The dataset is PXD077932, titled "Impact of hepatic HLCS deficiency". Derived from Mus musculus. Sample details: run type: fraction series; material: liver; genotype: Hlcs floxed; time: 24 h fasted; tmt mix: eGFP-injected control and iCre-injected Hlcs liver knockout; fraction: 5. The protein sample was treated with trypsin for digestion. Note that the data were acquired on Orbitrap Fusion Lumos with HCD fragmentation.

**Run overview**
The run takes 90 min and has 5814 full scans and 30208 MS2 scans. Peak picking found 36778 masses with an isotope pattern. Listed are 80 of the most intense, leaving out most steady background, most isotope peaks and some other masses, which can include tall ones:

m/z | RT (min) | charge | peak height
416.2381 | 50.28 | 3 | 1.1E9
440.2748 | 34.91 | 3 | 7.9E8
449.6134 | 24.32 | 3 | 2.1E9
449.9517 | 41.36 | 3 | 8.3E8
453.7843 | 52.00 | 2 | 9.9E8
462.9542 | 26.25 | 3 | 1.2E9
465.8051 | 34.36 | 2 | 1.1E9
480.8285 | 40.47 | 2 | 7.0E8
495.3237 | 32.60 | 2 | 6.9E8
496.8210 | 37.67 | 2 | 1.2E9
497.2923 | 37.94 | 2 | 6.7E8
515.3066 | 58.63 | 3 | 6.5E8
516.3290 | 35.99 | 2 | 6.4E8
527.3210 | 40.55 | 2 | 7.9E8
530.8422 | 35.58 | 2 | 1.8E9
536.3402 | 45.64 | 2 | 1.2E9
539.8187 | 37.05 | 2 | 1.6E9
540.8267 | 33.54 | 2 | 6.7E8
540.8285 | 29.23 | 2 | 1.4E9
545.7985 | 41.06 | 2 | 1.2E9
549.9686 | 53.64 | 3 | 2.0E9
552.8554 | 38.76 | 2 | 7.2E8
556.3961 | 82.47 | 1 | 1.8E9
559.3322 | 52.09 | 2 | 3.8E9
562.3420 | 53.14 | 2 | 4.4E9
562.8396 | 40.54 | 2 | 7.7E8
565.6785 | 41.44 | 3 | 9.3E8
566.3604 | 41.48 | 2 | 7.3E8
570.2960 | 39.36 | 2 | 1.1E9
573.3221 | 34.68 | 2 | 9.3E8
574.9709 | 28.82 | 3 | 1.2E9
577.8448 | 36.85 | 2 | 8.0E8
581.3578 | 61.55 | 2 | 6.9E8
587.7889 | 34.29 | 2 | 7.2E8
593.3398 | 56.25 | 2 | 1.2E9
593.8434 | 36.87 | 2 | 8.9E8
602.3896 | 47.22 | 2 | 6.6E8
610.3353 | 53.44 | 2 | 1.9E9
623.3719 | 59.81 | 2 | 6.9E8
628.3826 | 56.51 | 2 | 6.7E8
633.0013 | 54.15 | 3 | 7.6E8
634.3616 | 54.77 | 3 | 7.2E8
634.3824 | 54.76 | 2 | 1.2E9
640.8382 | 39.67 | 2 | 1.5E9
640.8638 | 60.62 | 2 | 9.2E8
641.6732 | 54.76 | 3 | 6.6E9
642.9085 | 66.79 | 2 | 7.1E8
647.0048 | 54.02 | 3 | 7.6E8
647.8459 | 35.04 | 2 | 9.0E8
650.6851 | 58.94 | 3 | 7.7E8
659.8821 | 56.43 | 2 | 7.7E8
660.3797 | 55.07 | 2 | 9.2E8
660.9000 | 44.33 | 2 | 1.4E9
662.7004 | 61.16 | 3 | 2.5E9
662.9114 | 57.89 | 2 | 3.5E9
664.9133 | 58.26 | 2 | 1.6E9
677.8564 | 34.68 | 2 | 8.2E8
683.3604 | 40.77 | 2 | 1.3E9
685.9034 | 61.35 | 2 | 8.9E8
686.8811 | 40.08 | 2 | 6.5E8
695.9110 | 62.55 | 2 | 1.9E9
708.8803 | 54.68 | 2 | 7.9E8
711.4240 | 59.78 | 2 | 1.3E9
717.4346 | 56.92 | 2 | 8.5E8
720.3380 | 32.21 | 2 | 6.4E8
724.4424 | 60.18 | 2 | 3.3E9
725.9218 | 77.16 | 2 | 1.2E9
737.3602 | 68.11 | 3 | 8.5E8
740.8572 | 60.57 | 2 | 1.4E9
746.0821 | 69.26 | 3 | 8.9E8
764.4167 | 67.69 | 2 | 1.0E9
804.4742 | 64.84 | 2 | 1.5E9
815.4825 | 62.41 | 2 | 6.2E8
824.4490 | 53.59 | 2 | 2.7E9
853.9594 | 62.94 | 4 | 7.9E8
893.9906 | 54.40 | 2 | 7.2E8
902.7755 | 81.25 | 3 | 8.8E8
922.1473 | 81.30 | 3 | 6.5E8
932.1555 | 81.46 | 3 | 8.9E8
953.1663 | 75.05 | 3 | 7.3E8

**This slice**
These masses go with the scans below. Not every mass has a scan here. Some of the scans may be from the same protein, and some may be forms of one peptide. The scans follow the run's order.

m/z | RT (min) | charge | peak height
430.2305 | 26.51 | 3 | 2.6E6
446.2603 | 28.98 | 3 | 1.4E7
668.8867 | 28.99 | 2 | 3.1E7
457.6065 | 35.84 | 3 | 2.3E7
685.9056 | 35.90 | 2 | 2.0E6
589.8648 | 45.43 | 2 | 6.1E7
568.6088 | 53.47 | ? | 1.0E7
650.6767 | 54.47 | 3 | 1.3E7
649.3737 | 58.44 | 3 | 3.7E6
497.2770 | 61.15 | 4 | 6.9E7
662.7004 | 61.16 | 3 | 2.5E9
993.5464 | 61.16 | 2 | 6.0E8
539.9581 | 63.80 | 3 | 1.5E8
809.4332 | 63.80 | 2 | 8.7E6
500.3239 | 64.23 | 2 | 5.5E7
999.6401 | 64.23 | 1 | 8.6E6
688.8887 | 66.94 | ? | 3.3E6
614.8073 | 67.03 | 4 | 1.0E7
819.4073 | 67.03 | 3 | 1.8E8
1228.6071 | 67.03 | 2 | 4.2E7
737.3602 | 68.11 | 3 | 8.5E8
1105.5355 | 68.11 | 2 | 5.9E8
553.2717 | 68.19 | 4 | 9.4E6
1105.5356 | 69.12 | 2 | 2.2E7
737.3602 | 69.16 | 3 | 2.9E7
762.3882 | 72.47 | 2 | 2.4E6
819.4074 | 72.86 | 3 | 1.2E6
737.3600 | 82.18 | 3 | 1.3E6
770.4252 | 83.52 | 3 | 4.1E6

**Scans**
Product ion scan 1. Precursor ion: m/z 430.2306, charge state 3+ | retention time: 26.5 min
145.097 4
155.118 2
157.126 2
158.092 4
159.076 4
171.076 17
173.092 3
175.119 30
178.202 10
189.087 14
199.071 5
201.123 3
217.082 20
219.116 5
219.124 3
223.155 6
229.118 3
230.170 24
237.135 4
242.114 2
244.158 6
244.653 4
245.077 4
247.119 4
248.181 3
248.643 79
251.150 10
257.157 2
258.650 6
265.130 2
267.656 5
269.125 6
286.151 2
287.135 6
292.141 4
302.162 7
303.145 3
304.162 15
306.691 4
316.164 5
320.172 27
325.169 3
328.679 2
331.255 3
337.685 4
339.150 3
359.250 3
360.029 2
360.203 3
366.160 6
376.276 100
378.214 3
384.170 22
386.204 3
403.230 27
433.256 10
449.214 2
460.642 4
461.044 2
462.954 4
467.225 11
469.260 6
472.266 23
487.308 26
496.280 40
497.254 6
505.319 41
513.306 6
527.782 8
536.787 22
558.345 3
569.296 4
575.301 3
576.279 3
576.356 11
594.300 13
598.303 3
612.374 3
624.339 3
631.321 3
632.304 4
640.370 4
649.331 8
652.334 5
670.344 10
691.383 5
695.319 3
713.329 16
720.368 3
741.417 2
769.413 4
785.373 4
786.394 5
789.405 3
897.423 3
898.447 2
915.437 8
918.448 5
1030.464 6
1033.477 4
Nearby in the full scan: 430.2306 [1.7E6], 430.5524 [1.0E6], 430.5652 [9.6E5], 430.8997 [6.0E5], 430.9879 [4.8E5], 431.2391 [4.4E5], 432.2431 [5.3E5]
ID: M[Oxidation]VHLTDAEK[TMT6plex]
Confidence: probable, 95%
Protein: Hemoglobin subunit beta-1 (Hbb-b1, P02088) (or a close relative)
Annotation: a2 (219.116), cleaved tag (230.170), y2-H2O^2+ (244.158), y2-NH3^2+ (244.653), b3-CH4SO (320.172), y4-NH3^2+ (337.685), y1-NH3 (359.250), b3-H2O (366.160), y1 (376.276), b3 (384.170), b4-CH4SO (433.256), int HLTD (467.225), a4 (469.260), y2-H2O (487.308), b4 (497.254), y2 (505.319), y3-H2O (558.345), y3 (576.356), b5 (598.303), b6-CH4SO (649.331), y4 (691.383), b6-H2O (695.319), b6 (713.329), b7-CH4SO (720.368)

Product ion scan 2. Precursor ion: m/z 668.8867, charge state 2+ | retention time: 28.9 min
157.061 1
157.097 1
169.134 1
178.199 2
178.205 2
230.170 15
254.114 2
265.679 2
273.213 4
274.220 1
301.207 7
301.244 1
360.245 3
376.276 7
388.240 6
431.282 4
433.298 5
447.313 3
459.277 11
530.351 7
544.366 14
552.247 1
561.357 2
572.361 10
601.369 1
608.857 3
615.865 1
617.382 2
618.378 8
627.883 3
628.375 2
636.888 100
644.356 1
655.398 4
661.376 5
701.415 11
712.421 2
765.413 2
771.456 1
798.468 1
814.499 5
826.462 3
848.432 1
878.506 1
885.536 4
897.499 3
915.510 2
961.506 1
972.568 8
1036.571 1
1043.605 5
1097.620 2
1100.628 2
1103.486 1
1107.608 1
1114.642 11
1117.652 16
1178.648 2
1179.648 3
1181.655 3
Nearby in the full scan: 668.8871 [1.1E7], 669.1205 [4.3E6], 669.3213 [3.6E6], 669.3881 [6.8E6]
ID: [TMT6plex]-ASAIM[Oxidation]GNAK[TMT6plex]
Confidence: secure, 99%
Protein: Hemoglobin subunit beta-1 (Hbb-b1, P02088) (or a close relative)
Annotation: cleaved tag (230.170), a1 (273.213), b1 (301.207), a2 (360.245), y1 (376.276), b2 (388.240), a3 (431.282), y2 (447.313), b3 (459.277), a4 (544.366), y3 (561.357), b4 (572.361), y4 (618.378), p-CH4SO^2+ (636.888), b5-CH4SO (655.398), y5-CH4SO (701.415), b6-CH4SO (712.421), y5 (765.413), y6-CH4SO (814.499), b7-CH4SO (826.462), y6 (878.506), y7-CH4SO (885.536), b8-CH4SO (897.499), b8 (961.506), y8-CH4SO (972.568), y8 (1036.571)

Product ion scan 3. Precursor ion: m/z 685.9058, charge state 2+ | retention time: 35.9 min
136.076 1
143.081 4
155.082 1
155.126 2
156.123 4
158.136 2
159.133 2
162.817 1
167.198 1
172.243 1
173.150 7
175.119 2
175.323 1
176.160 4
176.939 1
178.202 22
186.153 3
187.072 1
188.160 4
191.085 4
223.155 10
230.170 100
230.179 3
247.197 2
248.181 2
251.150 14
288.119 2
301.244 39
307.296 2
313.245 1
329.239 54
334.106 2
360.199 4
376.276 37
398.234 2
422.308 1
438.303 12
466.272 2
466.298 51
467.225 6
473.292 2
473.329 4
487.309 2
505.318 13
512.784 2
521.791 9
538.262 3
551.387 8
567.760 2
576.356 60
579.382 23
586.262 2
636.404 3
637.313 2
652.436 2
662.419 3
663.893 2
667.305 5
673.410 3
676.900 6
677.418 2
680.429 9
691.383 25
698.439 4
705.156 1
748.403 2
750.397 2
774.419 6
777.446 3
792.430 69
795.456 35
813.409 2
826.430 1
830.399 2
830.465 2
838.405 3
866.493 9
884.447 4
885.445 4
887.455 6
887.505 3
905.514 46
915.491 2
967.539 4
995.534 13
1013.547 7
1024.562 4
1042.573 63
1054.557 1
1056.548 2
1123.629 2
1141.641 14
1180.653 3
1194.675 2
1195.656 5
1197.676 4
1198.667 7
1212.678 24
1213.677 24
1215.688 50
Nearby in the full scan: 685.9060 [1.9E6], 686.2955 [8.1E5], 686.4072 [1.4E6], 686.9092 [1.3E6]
Compared with scan 1, the neutral mass is about 82.13 Da heavier. Shared peaks include scan 1's y1, y2, y3 and y4. Shifted by that mass: scan 1's b3 to 466.298 (b2 here), b4 to 579.382 (b3 here), b5 to 680.429 (b4 here), b6 to 795.456 (b5 here).
ID: [TMT6plex]-VHLTDAEK[TMT6plex]
Confidence: secure, 99%
Protein: Hemoglobin subunit beta-1 (Hbb-b1, P02088) (or a close relative)
Annotation: int DA (187.072), int HL-CO (223.155), cleaved tag (230.170), int HL (251.150), int TDA (288.119), a1 (301.244), b1 (329.239), y1 (376.276), b5^2+ (398.234), a2 (438.303), b2 (466.298), int HLTD (467.225), y2-H2O (487.309), y2 (505.318), y7-H2O^2+ (512.784), y7^2+ (521.791), a3 (551.387), y3 (576.356), b3 (579.382), a4 (652.436), b4-H2O (662.419), p-H2O^2+ (676.900), b4 (680.429), y4 (691.383), y5-H2O (774.419), b5-H2O (777.446), y5 (792.430), b5 (795.456), b6 (866.493), y6-H2O (887.505), y6 (905.514), a7 (967.539), b7 (995.534), y7-H2O (1024.562), y7 (1042.573)

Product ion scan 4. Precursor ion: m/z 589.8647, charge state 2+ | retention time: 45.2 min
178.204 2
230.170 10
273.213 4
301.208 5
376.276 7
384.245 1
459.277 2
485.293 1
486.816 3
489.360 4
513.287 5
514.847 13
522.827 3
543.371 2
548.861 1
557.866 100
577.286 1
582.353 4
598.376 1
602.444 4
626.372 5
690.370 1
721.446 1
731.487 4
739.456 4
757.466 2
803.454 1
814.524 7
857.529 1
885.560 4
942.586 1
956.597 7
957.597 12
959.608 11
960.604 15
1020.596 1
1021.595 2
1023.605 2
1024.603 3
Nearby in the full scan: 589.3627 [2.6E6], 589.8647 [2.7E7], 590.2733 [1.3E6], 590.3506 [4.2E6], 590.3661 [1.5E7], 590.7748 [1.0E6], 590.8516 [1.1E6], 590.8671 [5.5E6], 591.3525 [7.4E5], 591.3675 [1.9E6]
ID: no peptide assigned

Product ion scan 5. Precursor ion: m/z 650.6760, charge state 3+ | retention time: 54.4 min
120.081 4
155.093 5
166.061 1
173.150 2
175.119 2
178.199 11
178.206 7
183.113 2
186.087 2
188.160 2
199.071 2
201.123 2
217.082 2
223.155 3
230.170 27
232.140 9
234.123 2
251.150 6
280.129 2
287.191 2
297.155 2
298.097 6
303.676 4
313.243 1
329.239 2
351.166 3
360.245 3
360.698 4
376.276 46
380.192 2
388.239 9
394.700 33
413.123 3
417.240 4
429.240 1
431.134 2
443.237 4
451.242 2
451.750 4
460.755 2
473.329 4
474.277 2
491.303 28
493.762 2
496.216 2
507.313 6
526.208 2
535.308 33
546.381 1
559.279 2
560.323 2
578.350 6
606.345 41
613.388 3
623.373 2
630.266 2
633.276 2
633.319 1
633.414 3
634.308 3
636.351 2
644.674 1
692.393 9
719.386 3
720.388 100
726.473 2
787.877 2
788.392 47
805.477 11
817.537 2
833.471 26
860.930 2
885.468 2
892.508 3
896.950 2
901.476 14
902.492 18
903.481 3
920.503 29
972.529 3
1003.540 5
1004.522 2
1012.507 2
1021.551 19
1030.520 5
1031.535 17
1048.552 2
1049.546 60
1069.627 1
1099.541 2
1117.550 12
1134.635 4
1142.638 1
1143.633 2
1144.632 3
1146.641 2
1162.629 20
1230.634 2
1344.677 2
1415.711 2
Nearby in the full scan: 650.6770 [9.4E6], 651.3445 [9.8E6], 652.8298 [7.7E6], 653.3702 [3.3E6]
ID: [TMT6plex]-GTFANLSELHC[Carbamidomethyl]DK[TMT6plex]
Confidence: secure, 99%
Protein: a variant or close relative of Hemoglobin subunit beta-1 (Hbb-b1, P02088)
Annotation: Imm-F (120.081), int LS-H2O (183.113), int AN (186.087), int SE-H2O (199.071), int LS (201.123), int SE (217.082), int LH-CO (223.155), cleaved tag (230.170), int LH (251.150), b1 (287.191), int HC[Carbamidomethyl] (298.097), a2 (360.245), y1 (376.276), int ELH (380.192), b2 (388.239), y4^2+ (394.700), int HC[Carbamidomethyl]D (413.123), y5^2+ (451.242), y2-NH3 (474.277), y2 (491.303), a3 (507.313), int LHC[Carbamidomethyl]D (526.208), b3 (535.308), y7^2+ (559.279), a4 (578.350), b4 (606.345), y3-H2O (633.319), y3-NH3 (634.308), p-H2O^3+ (644.674), a5 (692.393), b5 (720.388), b12^2+ (787.877), y4 (788.392), a6 (805.477), b6 (833.471), a7 (892.508), y5 (901.476), b7-H2O (902.492), b7-NH3 (903.481), b7 (920.503), y6-H2O (1012.507), a8 (1021.551), y6 (1030.520), b8-H2O (1031.535), b8 (1049.546), y7-H2O (1099.541), y7 (1117.550), a9 (1134.635), b9 (1162.629), y8 (1230.634), y9 (1344.677), y10 (1415.711)

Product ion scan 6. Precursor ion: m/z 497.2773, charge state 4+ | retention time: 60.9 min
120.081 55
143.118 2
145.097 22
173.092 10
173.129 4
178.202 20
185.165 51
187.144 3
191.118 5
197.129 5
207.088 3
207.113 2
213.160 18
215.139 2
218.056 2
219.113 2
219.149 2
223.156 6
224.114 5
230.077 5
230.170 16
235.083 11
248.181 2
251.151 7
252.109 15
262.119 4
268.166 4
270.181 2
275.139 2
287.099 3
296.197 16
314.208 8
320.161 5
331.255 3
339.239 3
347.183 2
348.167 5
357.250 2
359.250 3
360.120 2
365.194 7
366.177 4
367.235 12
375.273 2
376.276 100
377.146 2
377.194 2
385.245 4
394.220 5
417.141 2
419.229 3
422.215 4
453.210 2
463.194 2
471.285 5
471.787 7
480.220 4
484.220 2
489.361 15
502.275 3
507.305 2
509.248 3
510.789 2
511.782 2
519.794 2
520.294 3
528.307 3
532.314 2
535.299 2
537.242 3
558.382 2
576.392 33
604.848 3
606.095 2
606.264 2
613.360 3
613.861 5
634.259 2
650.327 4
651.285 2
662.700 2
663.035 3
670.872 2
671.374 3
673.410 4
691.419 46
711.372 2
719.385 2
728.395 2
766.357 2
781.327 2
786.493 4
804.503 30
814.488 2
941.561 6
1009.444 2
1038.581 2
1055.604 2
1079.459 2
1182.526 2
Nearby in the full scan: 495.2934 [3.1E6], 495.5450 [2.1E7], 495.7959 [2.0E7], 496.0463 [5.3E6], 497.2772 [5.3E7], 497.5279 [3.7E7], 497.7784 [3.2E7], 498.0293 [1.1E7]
ID: VITAFNDGLNHLDSLK[TMT6plex]
Confidence: secure, 99%
Protein: Hemoglobin subunit beta-1 (Hbb-b1, P02088) (or a close relative)
Annotation: Imm-F (120.081), int TA-CO (145.097), int TA (173.092), a2 (185.165), int IT-CO (187.144), int AF-CO (191.118), int IT-H2O (197.129), b2 (213.160), int IT (215.139), int AF (219.113), int HL-CO (223.156), int NH-CO (224.114), int ND (230.077), cleaved tag (230.170), int HL (251.151), int NH (252.109), int FN (262.119), int NDG (287.099), b3-H2O (296.197), b3 (314.208), int TAF (320.161), a4 (357.250), y1-NH3 (359.250), int LNH (365.194), int HLD (366.177), b4-H2O (367.235), y1 (376.276), int FND (377.146), b4 (385.245), int GLNH (422.215), int HLDS (453.210), y6^2+ (471.285), int NHLD (480.220), y2 (489.361), y7-NH3^2+ (519.794), y7-NH3^2+ 13C (520.294), y7^2+ (528.307), b5 (532.314), y3-H2O (558.382), y3 (576.392), y9-NH3^2+ (604.848), y9^2+ (613.360), p^3+ (662.700), p^3+ 13C (663.035), y10^2+ (670.872), y10^2+ 13C (671.374), y4-H2O (673.410), y4 (691.419), y11-NH3^2+ (719.385), y5-H2O (786.493), y5 (804.503), y6 (941.561), y7-NH3 (1038.581), y7 (1055.604)

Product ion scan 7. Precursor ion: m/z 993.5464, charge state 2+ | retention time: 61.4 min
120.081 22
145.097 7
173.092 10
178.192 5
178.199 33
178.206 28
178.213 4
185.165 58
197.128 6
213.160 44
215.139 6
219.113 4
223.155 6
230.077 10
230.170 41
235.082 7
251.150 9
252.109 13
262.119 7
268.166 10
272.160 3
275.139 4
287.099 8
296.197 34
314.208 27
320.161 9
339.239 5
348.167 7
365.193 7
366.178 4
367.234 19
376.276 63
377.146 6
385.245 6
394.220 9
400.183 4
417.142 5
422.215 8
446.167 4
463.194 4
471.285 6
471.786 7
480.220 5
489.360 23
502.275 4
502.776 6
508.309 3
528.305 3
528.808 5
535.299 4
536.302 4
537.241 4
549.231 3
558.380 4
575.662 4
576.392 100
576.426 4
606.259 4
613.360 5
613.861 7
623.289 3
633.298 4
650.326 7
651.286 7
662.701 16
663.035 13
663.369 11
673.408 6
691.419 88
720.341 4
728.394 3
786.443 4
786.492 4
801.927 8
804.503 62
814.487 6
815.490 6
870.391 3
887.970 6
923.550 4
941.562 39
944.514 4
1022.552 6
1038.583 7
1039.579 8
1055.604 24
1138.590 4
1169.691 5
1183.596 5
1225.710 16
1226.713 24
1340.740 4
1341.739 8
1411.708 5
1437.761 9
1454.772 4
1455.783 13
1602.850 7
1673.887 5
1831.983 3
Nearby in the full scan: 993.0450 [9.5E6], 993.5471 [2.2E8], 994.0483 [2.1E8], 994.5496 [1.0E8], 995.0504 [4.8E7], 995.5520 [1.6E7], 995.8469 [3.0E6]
The same neutral mass as scan 6, at another charge and at about the same time. Recurring here: that scan's y1, y2, y3, y4, y5, y6, y7 and y9^2+.
ID: VITAFNDGLNHLDSLK[TMT6plex]
Confidence: secure, 99%
Protein: Hemoglobin subunit beta-1 (Hbb-b1, P02088) (or a close relative)
Annotation: Imm-F (120.081), int TA-CO (145.097), int TA (173.092), a2 (185.165), int IT-H2O (197.128), b2 (213.160), int IT (215.139), int AF (219.113), int HL-CO (223.155), int ND (230.077), cleaved tag (230.170), int HL (251.150), int NH (252.109), int FN (262.119), int NDG (287.099), b3-H2O (296.197), b3 (314.208), int TAF (320.161), int LNH (365.193), int HLD (366.178), b4-H2O (367.234), y1 (376.276), int FND (377.146), b4 (385.245), int NDGL (400.183), int GLNH (422.215), int NHLD (480.220), y2 (489.360), y3-H2O (558.380), y3 (576.392), y9^2+ (613.360), y9^2+ 13C (613.861), y4-H2O (673.408), y4 (691.419), y5-H2O (786.492), y5 (804.503), y6-H2O (923.550), y6 (941.562), y7-NH3 (1038.583), y7-NH3 13C (1039.579), y7 (1055.604), y9 (1225.710), y9 13C (1226.713), y10 (1340.740), y11-NH3 (1437.761), y11 (1454.772)

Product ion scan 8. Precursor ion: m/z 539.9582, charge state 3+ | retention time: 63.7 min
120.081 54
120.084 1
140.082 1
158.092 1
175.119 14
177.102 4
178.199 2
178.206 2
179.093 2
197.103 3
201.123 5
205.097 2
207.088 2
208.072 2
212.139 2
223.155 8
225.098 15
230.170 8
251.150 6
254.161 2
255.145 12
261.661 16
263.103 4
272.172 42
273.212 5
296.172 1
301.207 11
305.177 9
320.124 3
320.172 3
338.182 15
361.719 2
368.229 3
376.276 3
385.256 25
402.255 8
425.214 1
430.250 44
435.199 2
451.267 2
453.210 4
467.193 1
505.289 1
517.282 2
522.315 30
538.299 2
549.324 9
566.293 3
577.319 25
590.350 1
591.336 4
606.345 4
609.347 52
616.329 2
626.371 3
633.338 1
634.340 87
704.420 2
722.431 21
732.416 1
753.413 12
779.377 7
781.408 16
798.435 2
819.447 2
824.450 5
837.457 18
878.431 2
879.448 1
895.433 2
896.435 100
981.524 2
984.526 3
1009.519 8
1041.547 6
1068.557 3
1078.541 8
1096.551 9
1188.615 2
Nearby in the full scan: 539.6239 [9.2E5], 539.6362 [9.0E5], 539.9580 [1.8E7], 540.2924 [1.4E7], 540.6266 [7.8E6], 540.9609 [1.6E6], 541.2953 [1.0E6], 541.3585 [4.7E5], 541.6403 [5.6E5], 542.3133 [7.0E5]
ID: [TMT6plex]-AEFGFDLSHIPR
Confidence: secure, 99%
Protein: Trans-1,2-dihydrobenzene-1,2-diol dehydrogenase (Dhdh, Q9DBB8)
Annotation: Imm-F (120.081), y1-NH3 (158.092), y1 (175.119), int FG-CO (177.102), int SH-CO (197.103), int LS (201.123), int FG (205.097), int SH-H2O (207.088), int HI-CO (223.155), int SH (225.098), cleaved tag (230.170), int HI (251.150), y2-H2O (254.161), y2-NH3 (255.145), y4^2+ (261.661), int FD (263.103), y2 (272.172), a1 (273.212), y5-H2O^2+ (296.172), b1 (301.207), y5^2+ (305.177), int GFD (320.124), int LSH-H2O (320.172), int LSH (338.182), y6^2+ (361.719), y3-NH3 (368.229), y3 (385.256), a2 (402.255), b2 (430.250), int LSHI (451.267), int DLSH (453.210), int FGFD (467.193), y4-NH3 (505.289), y4 (522.315), a3 (549.324), b3 (577.319), y5-H2O (591.336), a4 (606.345), y5 (609.347), b4-H2O (616.329), b4 (634.340), y6-H2O (704.420), y6 (722.431), a5 (753.413), b5 (781.408), y7-H2O (819.447), y7 (837.457), b6-H2O (878.431), b6 (896.435), a7 (981.524), y8 (984.526), b7 (1009.519), y9 (1041.547), a8 (1068.557), b8-H2O (1078.541), b8 (1096.551), y10 (1188.615)

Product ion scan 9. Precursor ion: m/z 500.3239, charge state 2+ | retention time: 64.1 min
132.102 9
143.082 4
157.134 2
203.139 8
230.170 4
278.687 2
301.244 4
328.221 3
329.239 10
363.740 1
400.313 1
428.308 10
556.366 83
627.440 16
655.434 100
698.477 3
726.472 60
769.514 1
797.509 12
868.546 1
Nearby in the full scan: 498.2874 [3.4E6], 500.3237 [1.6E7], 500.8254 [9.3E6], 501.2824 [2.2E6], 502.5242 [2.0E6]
ID: [TMT6plex]-VVAGVAAAL
Confidence: secure, 99%
Protein: a variant or close relative of Hemoglobin subunit beta-1 (Hbb-b1, P02088)
Annotation: y1 (132.102), int AA (143.082), y2 (203.139), cleaved tag (230.170), a1 (301.244), b1 (329.239), a2 (400.313), b2 (428.308), b4 (556.366), a5 (627.440), b5 (655.434), a6 (698.477), b6 (726.472), a7 (769.514), b7 (797.509), b8 (868.546)

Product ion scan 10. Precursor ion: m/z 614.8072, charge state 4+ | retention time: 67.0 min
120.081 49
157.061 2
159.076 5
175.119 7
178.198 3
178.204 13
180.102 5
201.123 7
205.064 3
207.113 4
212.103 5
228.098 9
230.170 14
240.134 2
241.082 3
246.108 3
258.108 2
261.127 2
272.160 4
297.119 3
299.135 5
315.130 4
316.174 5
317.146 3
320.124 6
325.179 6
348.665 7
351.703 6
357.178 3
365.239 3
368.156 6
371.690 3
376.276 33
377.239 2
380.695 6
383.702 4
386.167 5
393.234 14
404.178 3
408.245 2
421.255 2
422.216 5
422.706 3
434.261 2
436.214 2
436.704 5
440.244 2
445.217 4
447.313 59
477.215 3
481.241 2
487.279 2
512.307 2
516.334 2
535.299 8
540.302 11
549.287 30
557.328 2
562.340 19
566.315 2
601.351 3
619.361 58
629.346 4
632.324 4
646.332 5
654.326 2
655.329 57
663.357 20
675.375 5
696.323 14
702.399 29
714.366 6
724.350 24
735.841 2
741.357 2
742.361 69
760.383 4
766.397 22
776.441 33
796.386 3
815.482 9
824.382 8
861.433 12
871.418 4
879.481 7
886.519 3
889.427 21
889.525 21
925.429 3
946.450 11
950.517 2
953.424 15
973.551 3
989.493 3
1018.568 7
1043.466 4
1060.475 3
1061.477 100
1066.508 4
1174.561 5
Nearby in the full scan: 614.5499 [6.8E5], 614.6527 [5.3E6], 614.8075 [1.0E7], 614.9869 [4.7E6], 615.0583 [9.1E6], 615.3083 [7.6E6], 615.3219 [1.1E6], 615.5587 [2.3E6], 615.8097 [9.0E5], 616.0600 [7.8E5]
ID: [TMT6plex]-YFDSFGDLSSASAIM[Oxidation]GN[Deamidated]AK[TMT6plex]
Confidence: secure, 99%
Protein: Hemoglobin subunit beta-1 (Hbb-b1, P02088) (or a close relative)
Annotation: Imm-F (120.081), int SA (159.076), int LS (201.123), int M[Oxidation]G (205.064), int SSA-H2O (228.098), cleaved tag (230.170), int SSA (246.108), int IM[Oxidation] (261.127), int SAI (272.160), int SASA (317.146), int FGD (320.124), y5-CH4SO^2+ (351.703), a1 (365.239), y1 (376.276), y5^2+ (383.702), b1 (393.234), y6-CH4SO^2+ (408.245), y6^2+ (440.244), y2 (447.313), a2 (512.307), b2 (540.302), y3 (562.340), y4-H2O (601.351), y4 (619.361), b3 (655.329), y5-CH4SO (702.399), a4 (714.366), b4-H2O (724.350), b4 (742.361), y5 (766.397), y6-CH4SO (815.482), a5 (861.433), b5-H2O (871.418), y6 (879.481), y7-CH4SO (886.519), b5 (889.427), b6 (946.450), y7 (950.517), y8-CH4SO (973.551), b7-H2O (1043.466), b7 (1061.477), b8 (1174.561)

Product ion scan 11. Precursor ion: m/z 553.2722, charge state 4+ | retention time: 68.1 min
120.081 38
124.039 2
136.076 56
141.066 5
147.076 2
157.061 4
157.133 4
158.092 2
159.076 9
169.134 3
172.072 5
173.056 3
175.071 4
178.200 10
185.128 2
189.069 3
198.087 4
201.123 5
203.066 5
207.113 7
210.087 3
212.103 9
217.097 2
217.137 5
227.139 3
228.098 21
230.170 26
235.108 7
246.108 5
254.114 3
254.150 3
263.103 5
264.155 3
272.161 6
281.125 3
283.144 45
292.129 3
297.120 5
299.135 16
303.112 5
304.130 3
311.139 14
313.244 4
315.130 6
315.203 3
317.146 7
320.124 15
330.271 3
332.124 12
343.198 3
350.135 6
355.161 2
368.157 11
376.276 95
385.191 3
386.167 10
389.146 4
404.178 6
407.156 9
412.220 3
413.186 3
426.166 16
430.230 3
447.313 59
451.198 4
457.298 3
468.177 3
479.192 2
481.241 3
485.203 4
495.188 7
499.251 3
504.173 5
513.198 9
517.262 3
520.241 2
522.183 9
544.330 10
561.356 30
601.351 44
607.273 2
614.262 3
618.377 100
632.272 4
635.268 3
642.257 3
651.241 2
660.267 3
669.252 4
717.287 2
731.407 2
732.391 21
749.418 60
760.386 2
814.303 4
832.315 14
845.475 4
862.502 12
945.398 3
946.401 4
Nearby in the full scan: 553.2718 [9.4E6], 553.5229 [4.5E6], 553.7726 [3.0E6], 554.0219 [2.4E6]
Against scan 2, the neutral mass is about 873.30 Da heavier. Recurring here: scan 2's y1, y2, y3 and y4.
ID: YFDSFGDLSSASAIMGNAK[TMT6plex]
Confidence: secure, 99%
Protein: Hemoglobin subunit beta-1 (Hbb-b1, P02088) (or a close relative)
Annotation: Imm-F (120.081), Imm-Y (136.076), int SA-H2O (141.066), int SS-CO (147.076), int SS-H2O (157.061), int AI-CO (157.133), int SA (159.076), int GN (172.072), int GD (173.056), int SS (175.071), int AI (185.128), int MG (189.069), int LS (201.123), int DS (203.066), int SF-CO (207.113), int SF-H2O (217.097), int SSA-H2O (228.098), cleaved tag (230.170), int SF (235.108), int SSA (246.108), int SAI-H2O (254.150), int FD (263.103), int SAI (272.161), a2 (283.144), int SFG (292.129), int MGN (303.112), b2 (311.139), int SASA (317.146), int FGD (320.124), int FDS-H2O (332.124), int ASAI (343.198), int FDS (350.135), y1 (376.276), int DSFG (407.156), b3 (426.166), y2 (447.313), a4 (485.203), b4-H2O (495.188), b4 (513.198), y3-NH3 (544.330), y3 (561.356), y4-NH3 (601.351), y4 (618.377), a5 (632.272), b5-H2O (642.257), b5 (660.267), b6 (717.287), y5-NH3 (732.391), y5 (749.418), b7-H2O (814.303), b7 (832.315), y6-NH3 (845.475), y6 (862.502), b8 (945.398)

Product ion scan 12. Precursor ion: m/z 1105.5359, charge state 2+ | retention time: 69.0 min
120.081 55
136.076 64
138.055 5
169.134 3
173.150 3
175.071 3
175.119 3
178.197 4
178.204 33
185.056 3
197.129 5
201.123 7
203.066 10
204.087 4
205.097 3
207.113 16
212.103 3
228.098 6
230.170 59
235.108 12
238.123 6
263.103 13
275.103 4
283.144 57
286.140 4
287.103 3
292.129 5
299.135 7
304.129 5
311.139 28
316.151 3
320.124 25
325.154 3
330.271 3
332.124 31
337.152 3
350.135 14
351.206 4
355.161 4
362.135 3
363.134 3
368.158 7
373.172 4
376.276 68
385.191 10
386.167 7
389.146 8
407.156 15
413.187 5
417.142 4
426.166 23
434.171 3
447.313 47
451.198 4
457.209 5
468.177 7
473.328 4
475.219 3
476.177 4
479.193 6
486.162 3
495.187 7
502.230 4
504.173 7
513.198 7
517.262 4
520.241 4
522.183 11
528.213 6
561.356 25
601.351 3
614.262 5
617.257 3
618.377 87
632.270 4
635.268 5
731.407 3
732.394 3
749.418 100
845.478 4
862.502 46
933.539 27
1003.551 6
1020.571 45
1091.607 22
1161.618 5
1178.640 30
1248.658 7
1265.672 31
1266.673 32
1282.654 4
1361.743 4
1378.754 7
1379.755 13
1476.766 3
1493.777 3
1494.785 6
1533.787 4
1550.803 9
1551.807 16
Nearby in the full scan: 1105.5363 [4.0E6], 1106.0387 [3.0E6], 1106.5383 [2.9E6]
The same neutral mass as scan 11, in a different charge state. The peaks in common include scan 11's b3, b4, y1, y2, y3, y4, y5 and y6.
ID: YFDSFGDLSSASAIMGNAK[TMT6plex]
Confidence: secure, 99%
Protein: Hemoglobin subunit beta-1 (Hbb-b1, P02088) (or a close relative)
Annotation: Imm-F (120.081), Imm-Y (136.076), int SS (175.071), int DS-H2O (185.056), int LS (201.123), int DS (203.066), int FG (205.097), int SF-CO (207.113), cleaved tag (230.170), int SF (235.108), int FD (263.103), a2 (283.144), int GDL (286.140), int SFG (292.129), b2 (311.139), int DLS (316.151), int FGD (320.124), int FDS-H2O (332.124), int FDS (350.135), int GDLS (373.172), y1 (376.276), int DSFG (407.156), b3 (426.166), y2 (447.313), b4-H2O (495.187), b4 (513.198), y3 (561.356), y4-NH3 (601.351), y4 (618.377), y5-NH3 (732.394), y5 (749.418), y6-NH3 (845.478), y6 (862.502), y7 (933.539), y8-NH3 (1003.551), y8 (1020.571), y9 (1091.607), y10-NH3 (1161.618), y10 (1178.640), y11 (1265.672), y11 13C (1266.673), y12 (1378.754), y13-NH3 (1476.766), y13 (1493.777), y13 13C (1494.785), y14-NH3 (1533.787), y14 (1550.803), y14 13C (1551.807)

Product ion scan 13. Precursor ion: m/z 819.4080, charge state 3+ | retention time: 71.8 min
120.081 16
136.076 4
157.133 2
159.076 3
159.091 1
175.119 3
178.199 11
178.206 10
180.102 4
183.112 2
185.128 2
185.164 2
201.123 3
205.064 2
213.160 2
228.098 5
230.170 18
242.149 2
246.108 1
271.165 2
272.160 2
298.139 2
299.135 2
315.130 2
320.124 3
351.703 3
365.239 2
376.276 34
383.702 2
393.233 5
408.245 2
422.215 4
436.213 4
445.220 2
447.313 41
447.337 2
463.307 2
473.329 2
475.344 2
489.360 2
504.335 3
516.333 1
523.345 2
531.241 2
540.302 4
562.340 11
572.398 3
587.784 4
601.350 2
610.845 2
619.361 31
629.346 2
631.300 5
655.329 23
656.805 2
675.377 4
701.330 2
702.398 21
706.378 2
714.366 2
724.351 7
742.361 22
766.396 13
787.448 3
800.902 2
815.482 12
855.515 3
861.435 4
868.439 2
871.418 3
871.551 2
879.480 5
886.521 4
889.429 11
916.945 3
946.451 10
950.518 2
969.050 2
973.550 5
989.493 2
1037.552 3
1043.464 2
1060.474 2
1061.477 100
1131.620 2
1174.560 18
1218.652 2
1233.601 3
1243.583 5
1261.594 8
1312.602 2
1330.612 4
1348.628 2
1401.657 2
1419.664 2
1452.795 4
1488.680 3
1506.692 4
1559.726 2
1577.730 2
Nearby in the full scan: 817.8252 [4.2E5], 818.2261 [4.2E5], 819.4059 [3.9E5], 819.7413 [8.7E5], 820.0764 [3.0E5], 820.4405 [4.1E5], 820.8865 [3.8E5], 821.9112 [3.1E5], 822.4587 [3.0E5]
The same neutral mass as scan 10, in a different charge state, but 5 min later. Recurring here: that scan's y1, y2, y3, y4, y5, y5^2+, y6 and y7.
ID: [TMT6plex]-YFDSFGDLSSASAIM[Oxidation]GN[Deamidated]AK[TMT6plex]
Confidence: secure, 99%
Protein: Hemoglobin subunit beta-1 (Hbb-b1, P02088) (or a close relative)
Annotation: Imm-F (120.081), Imm-Y (136.076), int AI-CO (157.133), int SA (159.076), int LS-H2O (183.112), int AI (185.128), int LS (201.123), int M[Oxidation]G (205.064), int SSA-H2O (228.098), cleaved tag (230.170), int SSA (246.108), int SAI (272.160), int FGD (320.124), y5-CH4SO^2+ (351.703), a1 (365.239), y1 (376.276), y5^2+ (383.702), b1 (393.233), y2 (447.313), b2 (540.302), y3 (562.340), y4-H2O (601.350), y4 (619.361), b3 (655.329), y5-CH4SO (702.398), a4 (714.366), b4-H2O (724.351), b4 (742.361), y5 (766.396), y6-CH4SO (815.482), a5 (861.435), b5-H2O (871.418), y6 (879.480), y7-CH4SO (886.521), b5 (889.429), b6 (946.451), y7 (950.518), y8-CH4SO (973.550), y8 (1037.552), b7-H2O (1043.464), b7 (1061.477), y10-CH4SO (1131.620), b8 (1174.560), y11-CH4SO (1218.652), a9 (1233.601), b9-H2O (1243.583), b9 (1261.594), b10-H2O (1330.612), b10 (1348.628), b11-H2O (1401.657), b11 (1419.664), b12-H2O (1488.680), b12 (1506.692), b13-H2O (1559.726), b13 (1577.730)

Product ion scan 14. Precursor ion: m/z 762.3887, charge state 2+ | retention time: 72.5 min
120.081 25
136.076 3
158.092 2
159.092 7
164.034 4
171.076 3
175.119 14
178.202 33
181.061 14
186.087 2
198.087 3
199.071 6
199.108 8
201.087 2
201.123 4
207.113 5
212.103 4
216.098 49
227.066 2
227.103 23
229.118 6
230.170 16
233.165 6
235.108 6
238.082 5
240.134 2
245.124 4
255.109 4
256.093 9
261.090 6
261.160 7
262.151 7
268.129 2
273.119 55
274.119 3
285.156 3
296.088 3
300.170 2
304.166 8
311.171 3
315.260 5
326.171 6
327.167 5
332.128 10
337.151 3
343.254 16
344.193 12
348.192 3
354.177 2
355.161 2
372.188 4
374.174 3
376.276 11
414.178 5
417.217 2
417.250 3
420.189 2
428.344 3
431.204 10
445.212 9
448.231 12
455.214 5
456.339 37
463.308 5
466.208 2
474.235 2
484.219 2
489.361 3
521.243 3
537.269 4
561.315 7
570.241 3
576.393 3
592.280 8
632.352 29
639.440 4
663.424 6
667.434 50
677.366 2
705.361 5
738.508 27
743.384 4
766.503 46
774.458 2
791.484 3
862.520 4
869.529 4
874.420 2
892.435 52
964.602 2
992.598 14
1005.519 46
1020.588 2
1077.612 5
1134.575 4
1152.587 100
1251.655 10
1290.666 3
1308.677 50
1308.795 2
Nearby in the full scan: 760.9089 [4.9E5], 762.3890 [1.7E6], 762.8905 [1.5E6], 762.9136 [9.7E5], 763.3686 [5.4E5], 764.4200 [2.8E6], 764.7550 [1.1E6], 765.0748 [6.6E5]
ID: SQGVFLMEAIWSR
Confidence: secure, 99%
Protein: Trans-1,2-dihydrobenzene-1,2-diol dehydrogenase (Dhdh, Q9DBB8)
Annotation: Imm-F (120.081), y1-NH3 (158.092), Imm-W (159.092), y1 (175.119), int QG (186.087), b2-H2O (198.087), b2-NH3 (199.071), int EA (201.087), b2 (216.098), int FL-CO (233.165), a3 (245.124), b3-H2O (255.109), b3-NH3 (256.093), int ME (261.090), int FL (261.160), y2 (262.151), b3 (273.119), int WS (274.119), int QGV (285.156), int IW (300.170), int GVF (304.166), int MEA (332.128), a4 (344.193), b4-H2O (354.177), b4-NH3 (355.161), b4 (372.188), int LME (374.174), int GVFL (417.250), y3-NH3 (431.204), int LMEA (445.212), y3 (448.231), int FLME (521.243), y4 (561.315), y6-H2O (743.384), b8-H2O (874.420), y8 (1005.519), y9-H2O (1134.575), y9 (1152.587), y10 (1251.655), y11-H2O (1290.666), y11 (1308.677)

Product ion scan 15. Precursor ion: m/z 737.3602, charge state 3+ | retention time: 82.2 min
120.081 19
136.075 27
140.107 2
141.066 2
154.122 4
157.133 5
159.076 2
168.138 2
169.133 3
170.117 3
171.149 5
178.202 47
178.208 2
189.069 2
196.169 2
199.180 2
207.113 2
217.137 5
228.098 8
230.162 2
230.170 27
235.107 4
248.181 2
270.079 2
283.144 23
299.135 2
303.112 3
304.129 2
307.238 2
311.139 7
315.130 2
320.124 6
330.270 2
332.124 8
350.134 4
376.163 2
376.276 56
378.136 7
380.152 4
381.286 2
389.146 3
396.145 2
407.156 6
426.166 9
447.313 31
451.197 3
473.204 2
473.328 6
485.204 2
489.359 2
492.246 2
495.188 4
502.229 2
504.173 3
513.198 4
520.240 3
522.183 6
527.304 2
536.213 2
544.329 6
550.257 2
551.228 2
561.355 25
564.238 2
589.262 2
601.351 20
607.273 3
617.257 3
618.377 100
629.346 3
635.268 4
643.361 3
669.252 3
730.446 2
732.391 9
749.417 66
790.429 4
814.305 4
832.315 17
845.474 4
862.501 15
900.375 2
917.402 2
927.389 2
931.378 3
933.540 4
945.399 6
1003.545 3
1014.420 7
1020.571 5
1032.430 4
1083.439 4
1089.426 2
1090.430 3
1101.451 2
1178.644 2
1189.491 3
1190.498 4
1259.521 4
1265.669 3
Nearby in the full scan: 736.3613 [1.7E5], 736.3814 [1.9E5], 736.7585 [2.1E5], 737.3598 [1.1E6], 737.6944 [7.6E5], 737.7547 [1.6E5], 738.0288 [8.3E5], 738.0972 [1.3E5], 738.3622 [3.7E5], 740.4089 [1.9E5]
The same neutral mass as scan 11, at another charge, but 14 min later. Shared peaks include scan 11's b7, b8, y1, y2, y3, y4, y5 and y6.
ID: YFDSFGDLSSASAIMGNAK[TMT6plex]
Confidence: secure, 99%
Protein: Hemoglobin subunit beta-1 (Hbb-b1, P02088) (or a close relative)
Annotation: Imm-F (120.081), Imm-Y (136.075), int SA-H2O (141.066), int SA (159.076), int MG (189.069), int SF-CO (207.113), cleaved tag (230.170), int SF (235.107), a2 (283.144), int MGN (303.112), b2 (311.139), int FGD (320.124), int FDS-H2O (332.124), int FDS (350.134), y1 (376.276), int DSFG (407.156), b3 (426.166), y2 (447.313), a4 (485.204), b4-H2O (495.188), b4 (513.198), y3-NH3 (544.329), y3 (561.355), y4-NH3 (601.351), y4 (618.377), y5-NH3 (732.391), y5 (749.417), b7-H2O (814.305), b7 (832.315), y6-NH3 (845.474), y6 (862.501), a8 (917.402), b8-H2O (927.389), y7 (933.540), b8 (945.399), y8-NH3 (1003.545), b9-H2O (1014.420), y8 (1020.571), b9 (1032.430), b10-H2O (1101.451), y10 (1178.644), b11 (1190.498), b12-H2O (1259.521), y11 (1265.669)

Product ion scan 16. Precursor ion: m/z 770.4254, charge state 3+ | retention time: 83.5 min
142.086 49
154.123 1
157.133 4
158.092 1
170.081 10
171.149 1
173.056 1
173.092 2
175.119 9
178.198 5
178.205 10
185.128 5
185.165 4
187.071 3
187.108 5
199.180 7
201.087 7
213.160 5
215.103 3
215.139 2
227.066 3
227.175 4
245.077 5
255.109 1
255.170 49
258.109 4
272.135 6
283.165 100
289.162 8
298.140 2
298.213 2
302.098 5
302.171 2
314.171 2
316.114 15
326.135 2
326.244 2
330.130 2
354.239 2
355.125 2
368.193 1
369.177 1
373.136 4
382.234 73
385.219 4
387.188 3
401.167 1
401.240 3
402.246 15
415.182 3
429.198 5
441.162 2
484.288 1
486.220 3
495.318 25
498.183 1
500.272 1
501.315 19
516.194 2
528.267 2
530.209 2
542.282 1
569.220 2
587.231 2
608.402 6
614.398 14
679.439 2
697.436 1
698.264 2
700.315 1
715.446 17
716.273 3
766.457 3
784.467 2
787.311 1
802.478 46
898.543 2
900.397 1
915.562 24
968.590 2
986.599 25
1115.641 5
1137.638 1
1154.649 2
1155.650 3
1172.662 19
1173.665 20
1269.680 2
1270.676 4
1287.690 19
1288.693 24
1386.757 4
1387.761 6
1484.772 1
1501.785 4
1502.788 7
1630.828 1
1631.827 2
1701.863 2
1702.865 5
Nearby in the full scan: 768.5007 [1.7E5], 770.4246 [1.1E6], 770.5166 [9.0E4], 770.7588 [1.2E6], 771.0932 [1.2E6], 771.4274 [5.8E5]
ID: no reliable match

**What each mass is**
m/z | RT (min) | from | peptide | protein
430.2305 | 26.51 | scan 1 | M[Oxidation]VHLTDAEK[TMT6plex] | Hbb-b1 (or a close relative)
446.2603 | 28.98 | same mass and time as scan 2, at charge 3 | [TMT6plex]-ASAIM[Oxidation]GNAK[TMT6plex] | Hbb-b1 (or a close relative)
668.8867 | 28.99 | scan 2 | [TMT6plex]-ASAIM[Oxidation]GNAK[TMT6plex] | Hbb-b1 (or a close relative)
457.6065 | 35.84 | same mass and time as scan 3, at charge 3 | [TMT6plex]-VHLTDAEK[TMT6plex] | Hbb-b1 (or a close relative)
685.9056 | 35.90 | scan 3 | [TMT6plex]-VHLTDAEK[TMT6plex] | Hbb-b1 (or a close relative)
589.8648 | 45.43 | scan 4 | no label | -
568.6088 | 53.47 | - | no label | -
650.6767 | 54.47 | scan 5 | [TMT6plex]-GTFANLSELHC[Carbamidomethyl]DK[TMT6plex] | a variant or close relative of Hbb-b1
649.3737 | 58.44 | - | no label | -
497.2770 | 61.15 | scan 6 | VITAFNDGLNHLDSLK[TMT6plex] | Hbb-b1 (or a close relative)
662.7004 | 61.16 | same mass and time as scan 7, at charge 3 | VITAFNDGLNHLDSLK[TMT6plex] | Hbb-b1 (or a close relative)
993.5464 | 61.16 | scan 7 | VITAFNDGLNHLDSLK[TMT6plex] | Hbb-b1 (or a close relative)
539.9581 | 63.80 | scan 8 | [TMT6plex]-AEFGFDLSHIPR | Dhdh
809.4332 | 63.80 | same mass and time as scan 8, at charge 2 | [TMT6plex]-AEFGFDLSHIPR | Dhdh
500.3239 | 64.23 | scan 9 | [TMT6plex]-VVAGVAAAL | a variant or close relative of Hbb-b1
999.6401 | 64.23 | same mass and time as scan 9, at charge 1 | [TMT6plex]-VVAGVAAAL | a variant or close relative of Hbb-b1
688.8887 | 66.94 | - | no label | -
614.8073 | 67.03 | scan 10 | [TMT6plex]-YFDSFGDLSSASAIM[Oxidation]GN[Deamidated]AK[TMT6plex] | Hbb-b1 (or a close relative)
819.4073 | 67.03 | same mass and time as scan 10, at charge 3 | [TMT6plex]-YFDSFGDLSSASAIM[Oxidation]GN[Deamidated]AK[TMT6plex] | Hbb-b1 (or a close relative)
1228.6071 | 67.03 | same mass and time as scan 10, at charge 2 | [TMT6plex]-YFDSFGDLSSASAIM[Oxidation]GN[Deamidated]AK[TMT6plex] | Hbb-b1 (or a close relative)
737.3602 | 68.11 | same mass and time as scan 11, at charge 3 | YFDSFGDLSSASAIMGNAK[TMT6plex] | Hbb-b1 (or a close relative)
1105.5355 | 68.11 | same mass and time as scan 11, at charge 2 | YFDSFGDLSSASAIMGNAK[TMT6plex] | Hbb-b1 (or a close relative)
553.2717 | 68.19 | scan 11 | YFDSFGDLSSASAIMGNAK[TMT6plex] | Hbb-b1 (or a close relative)
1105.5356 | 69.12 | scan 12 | YFDSFGDLSSASAIMGNAK[TMT6plex] | Hbb-b1 (or a close relative)
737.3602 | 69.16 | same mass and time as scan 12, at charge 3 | YFDSFGDLSSASAIMGNAK[TMT6plex] | Hbb-b1 (or a close relative)
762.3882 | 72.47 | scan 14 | SQGVFLMEAIWSR | Dhdh
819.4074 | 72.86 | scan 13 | [TMT6plex]-YFDSFGDLSSASAIM[Oxidation]GN[Deamidated]AK[TMT6plex] | Hbb-b1 (or a close relative)
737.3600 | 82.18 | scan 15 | YFDSFGDLSSASAIMGNAK[TMT6plex] | Hbb-b1 (or a close relative)
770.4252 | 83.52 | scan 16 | no label | -

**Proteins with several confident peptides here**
- Scans 1, 2, 3, 5, 6, 7, 9, 10, 11, 12, 13 and 15: 7 peptides of Hemoglobin subunit beta-1 (Hbb-b1, P02088) or of its close relatives.
- Scans 8 and 14: 2 peptides of Trans-1,2-dihydrobenzene-1,2-diol dehydrogenase (Dhdh, Q9DBB8). These scans cover residues 115-127 and 152-163 of its 333 residues.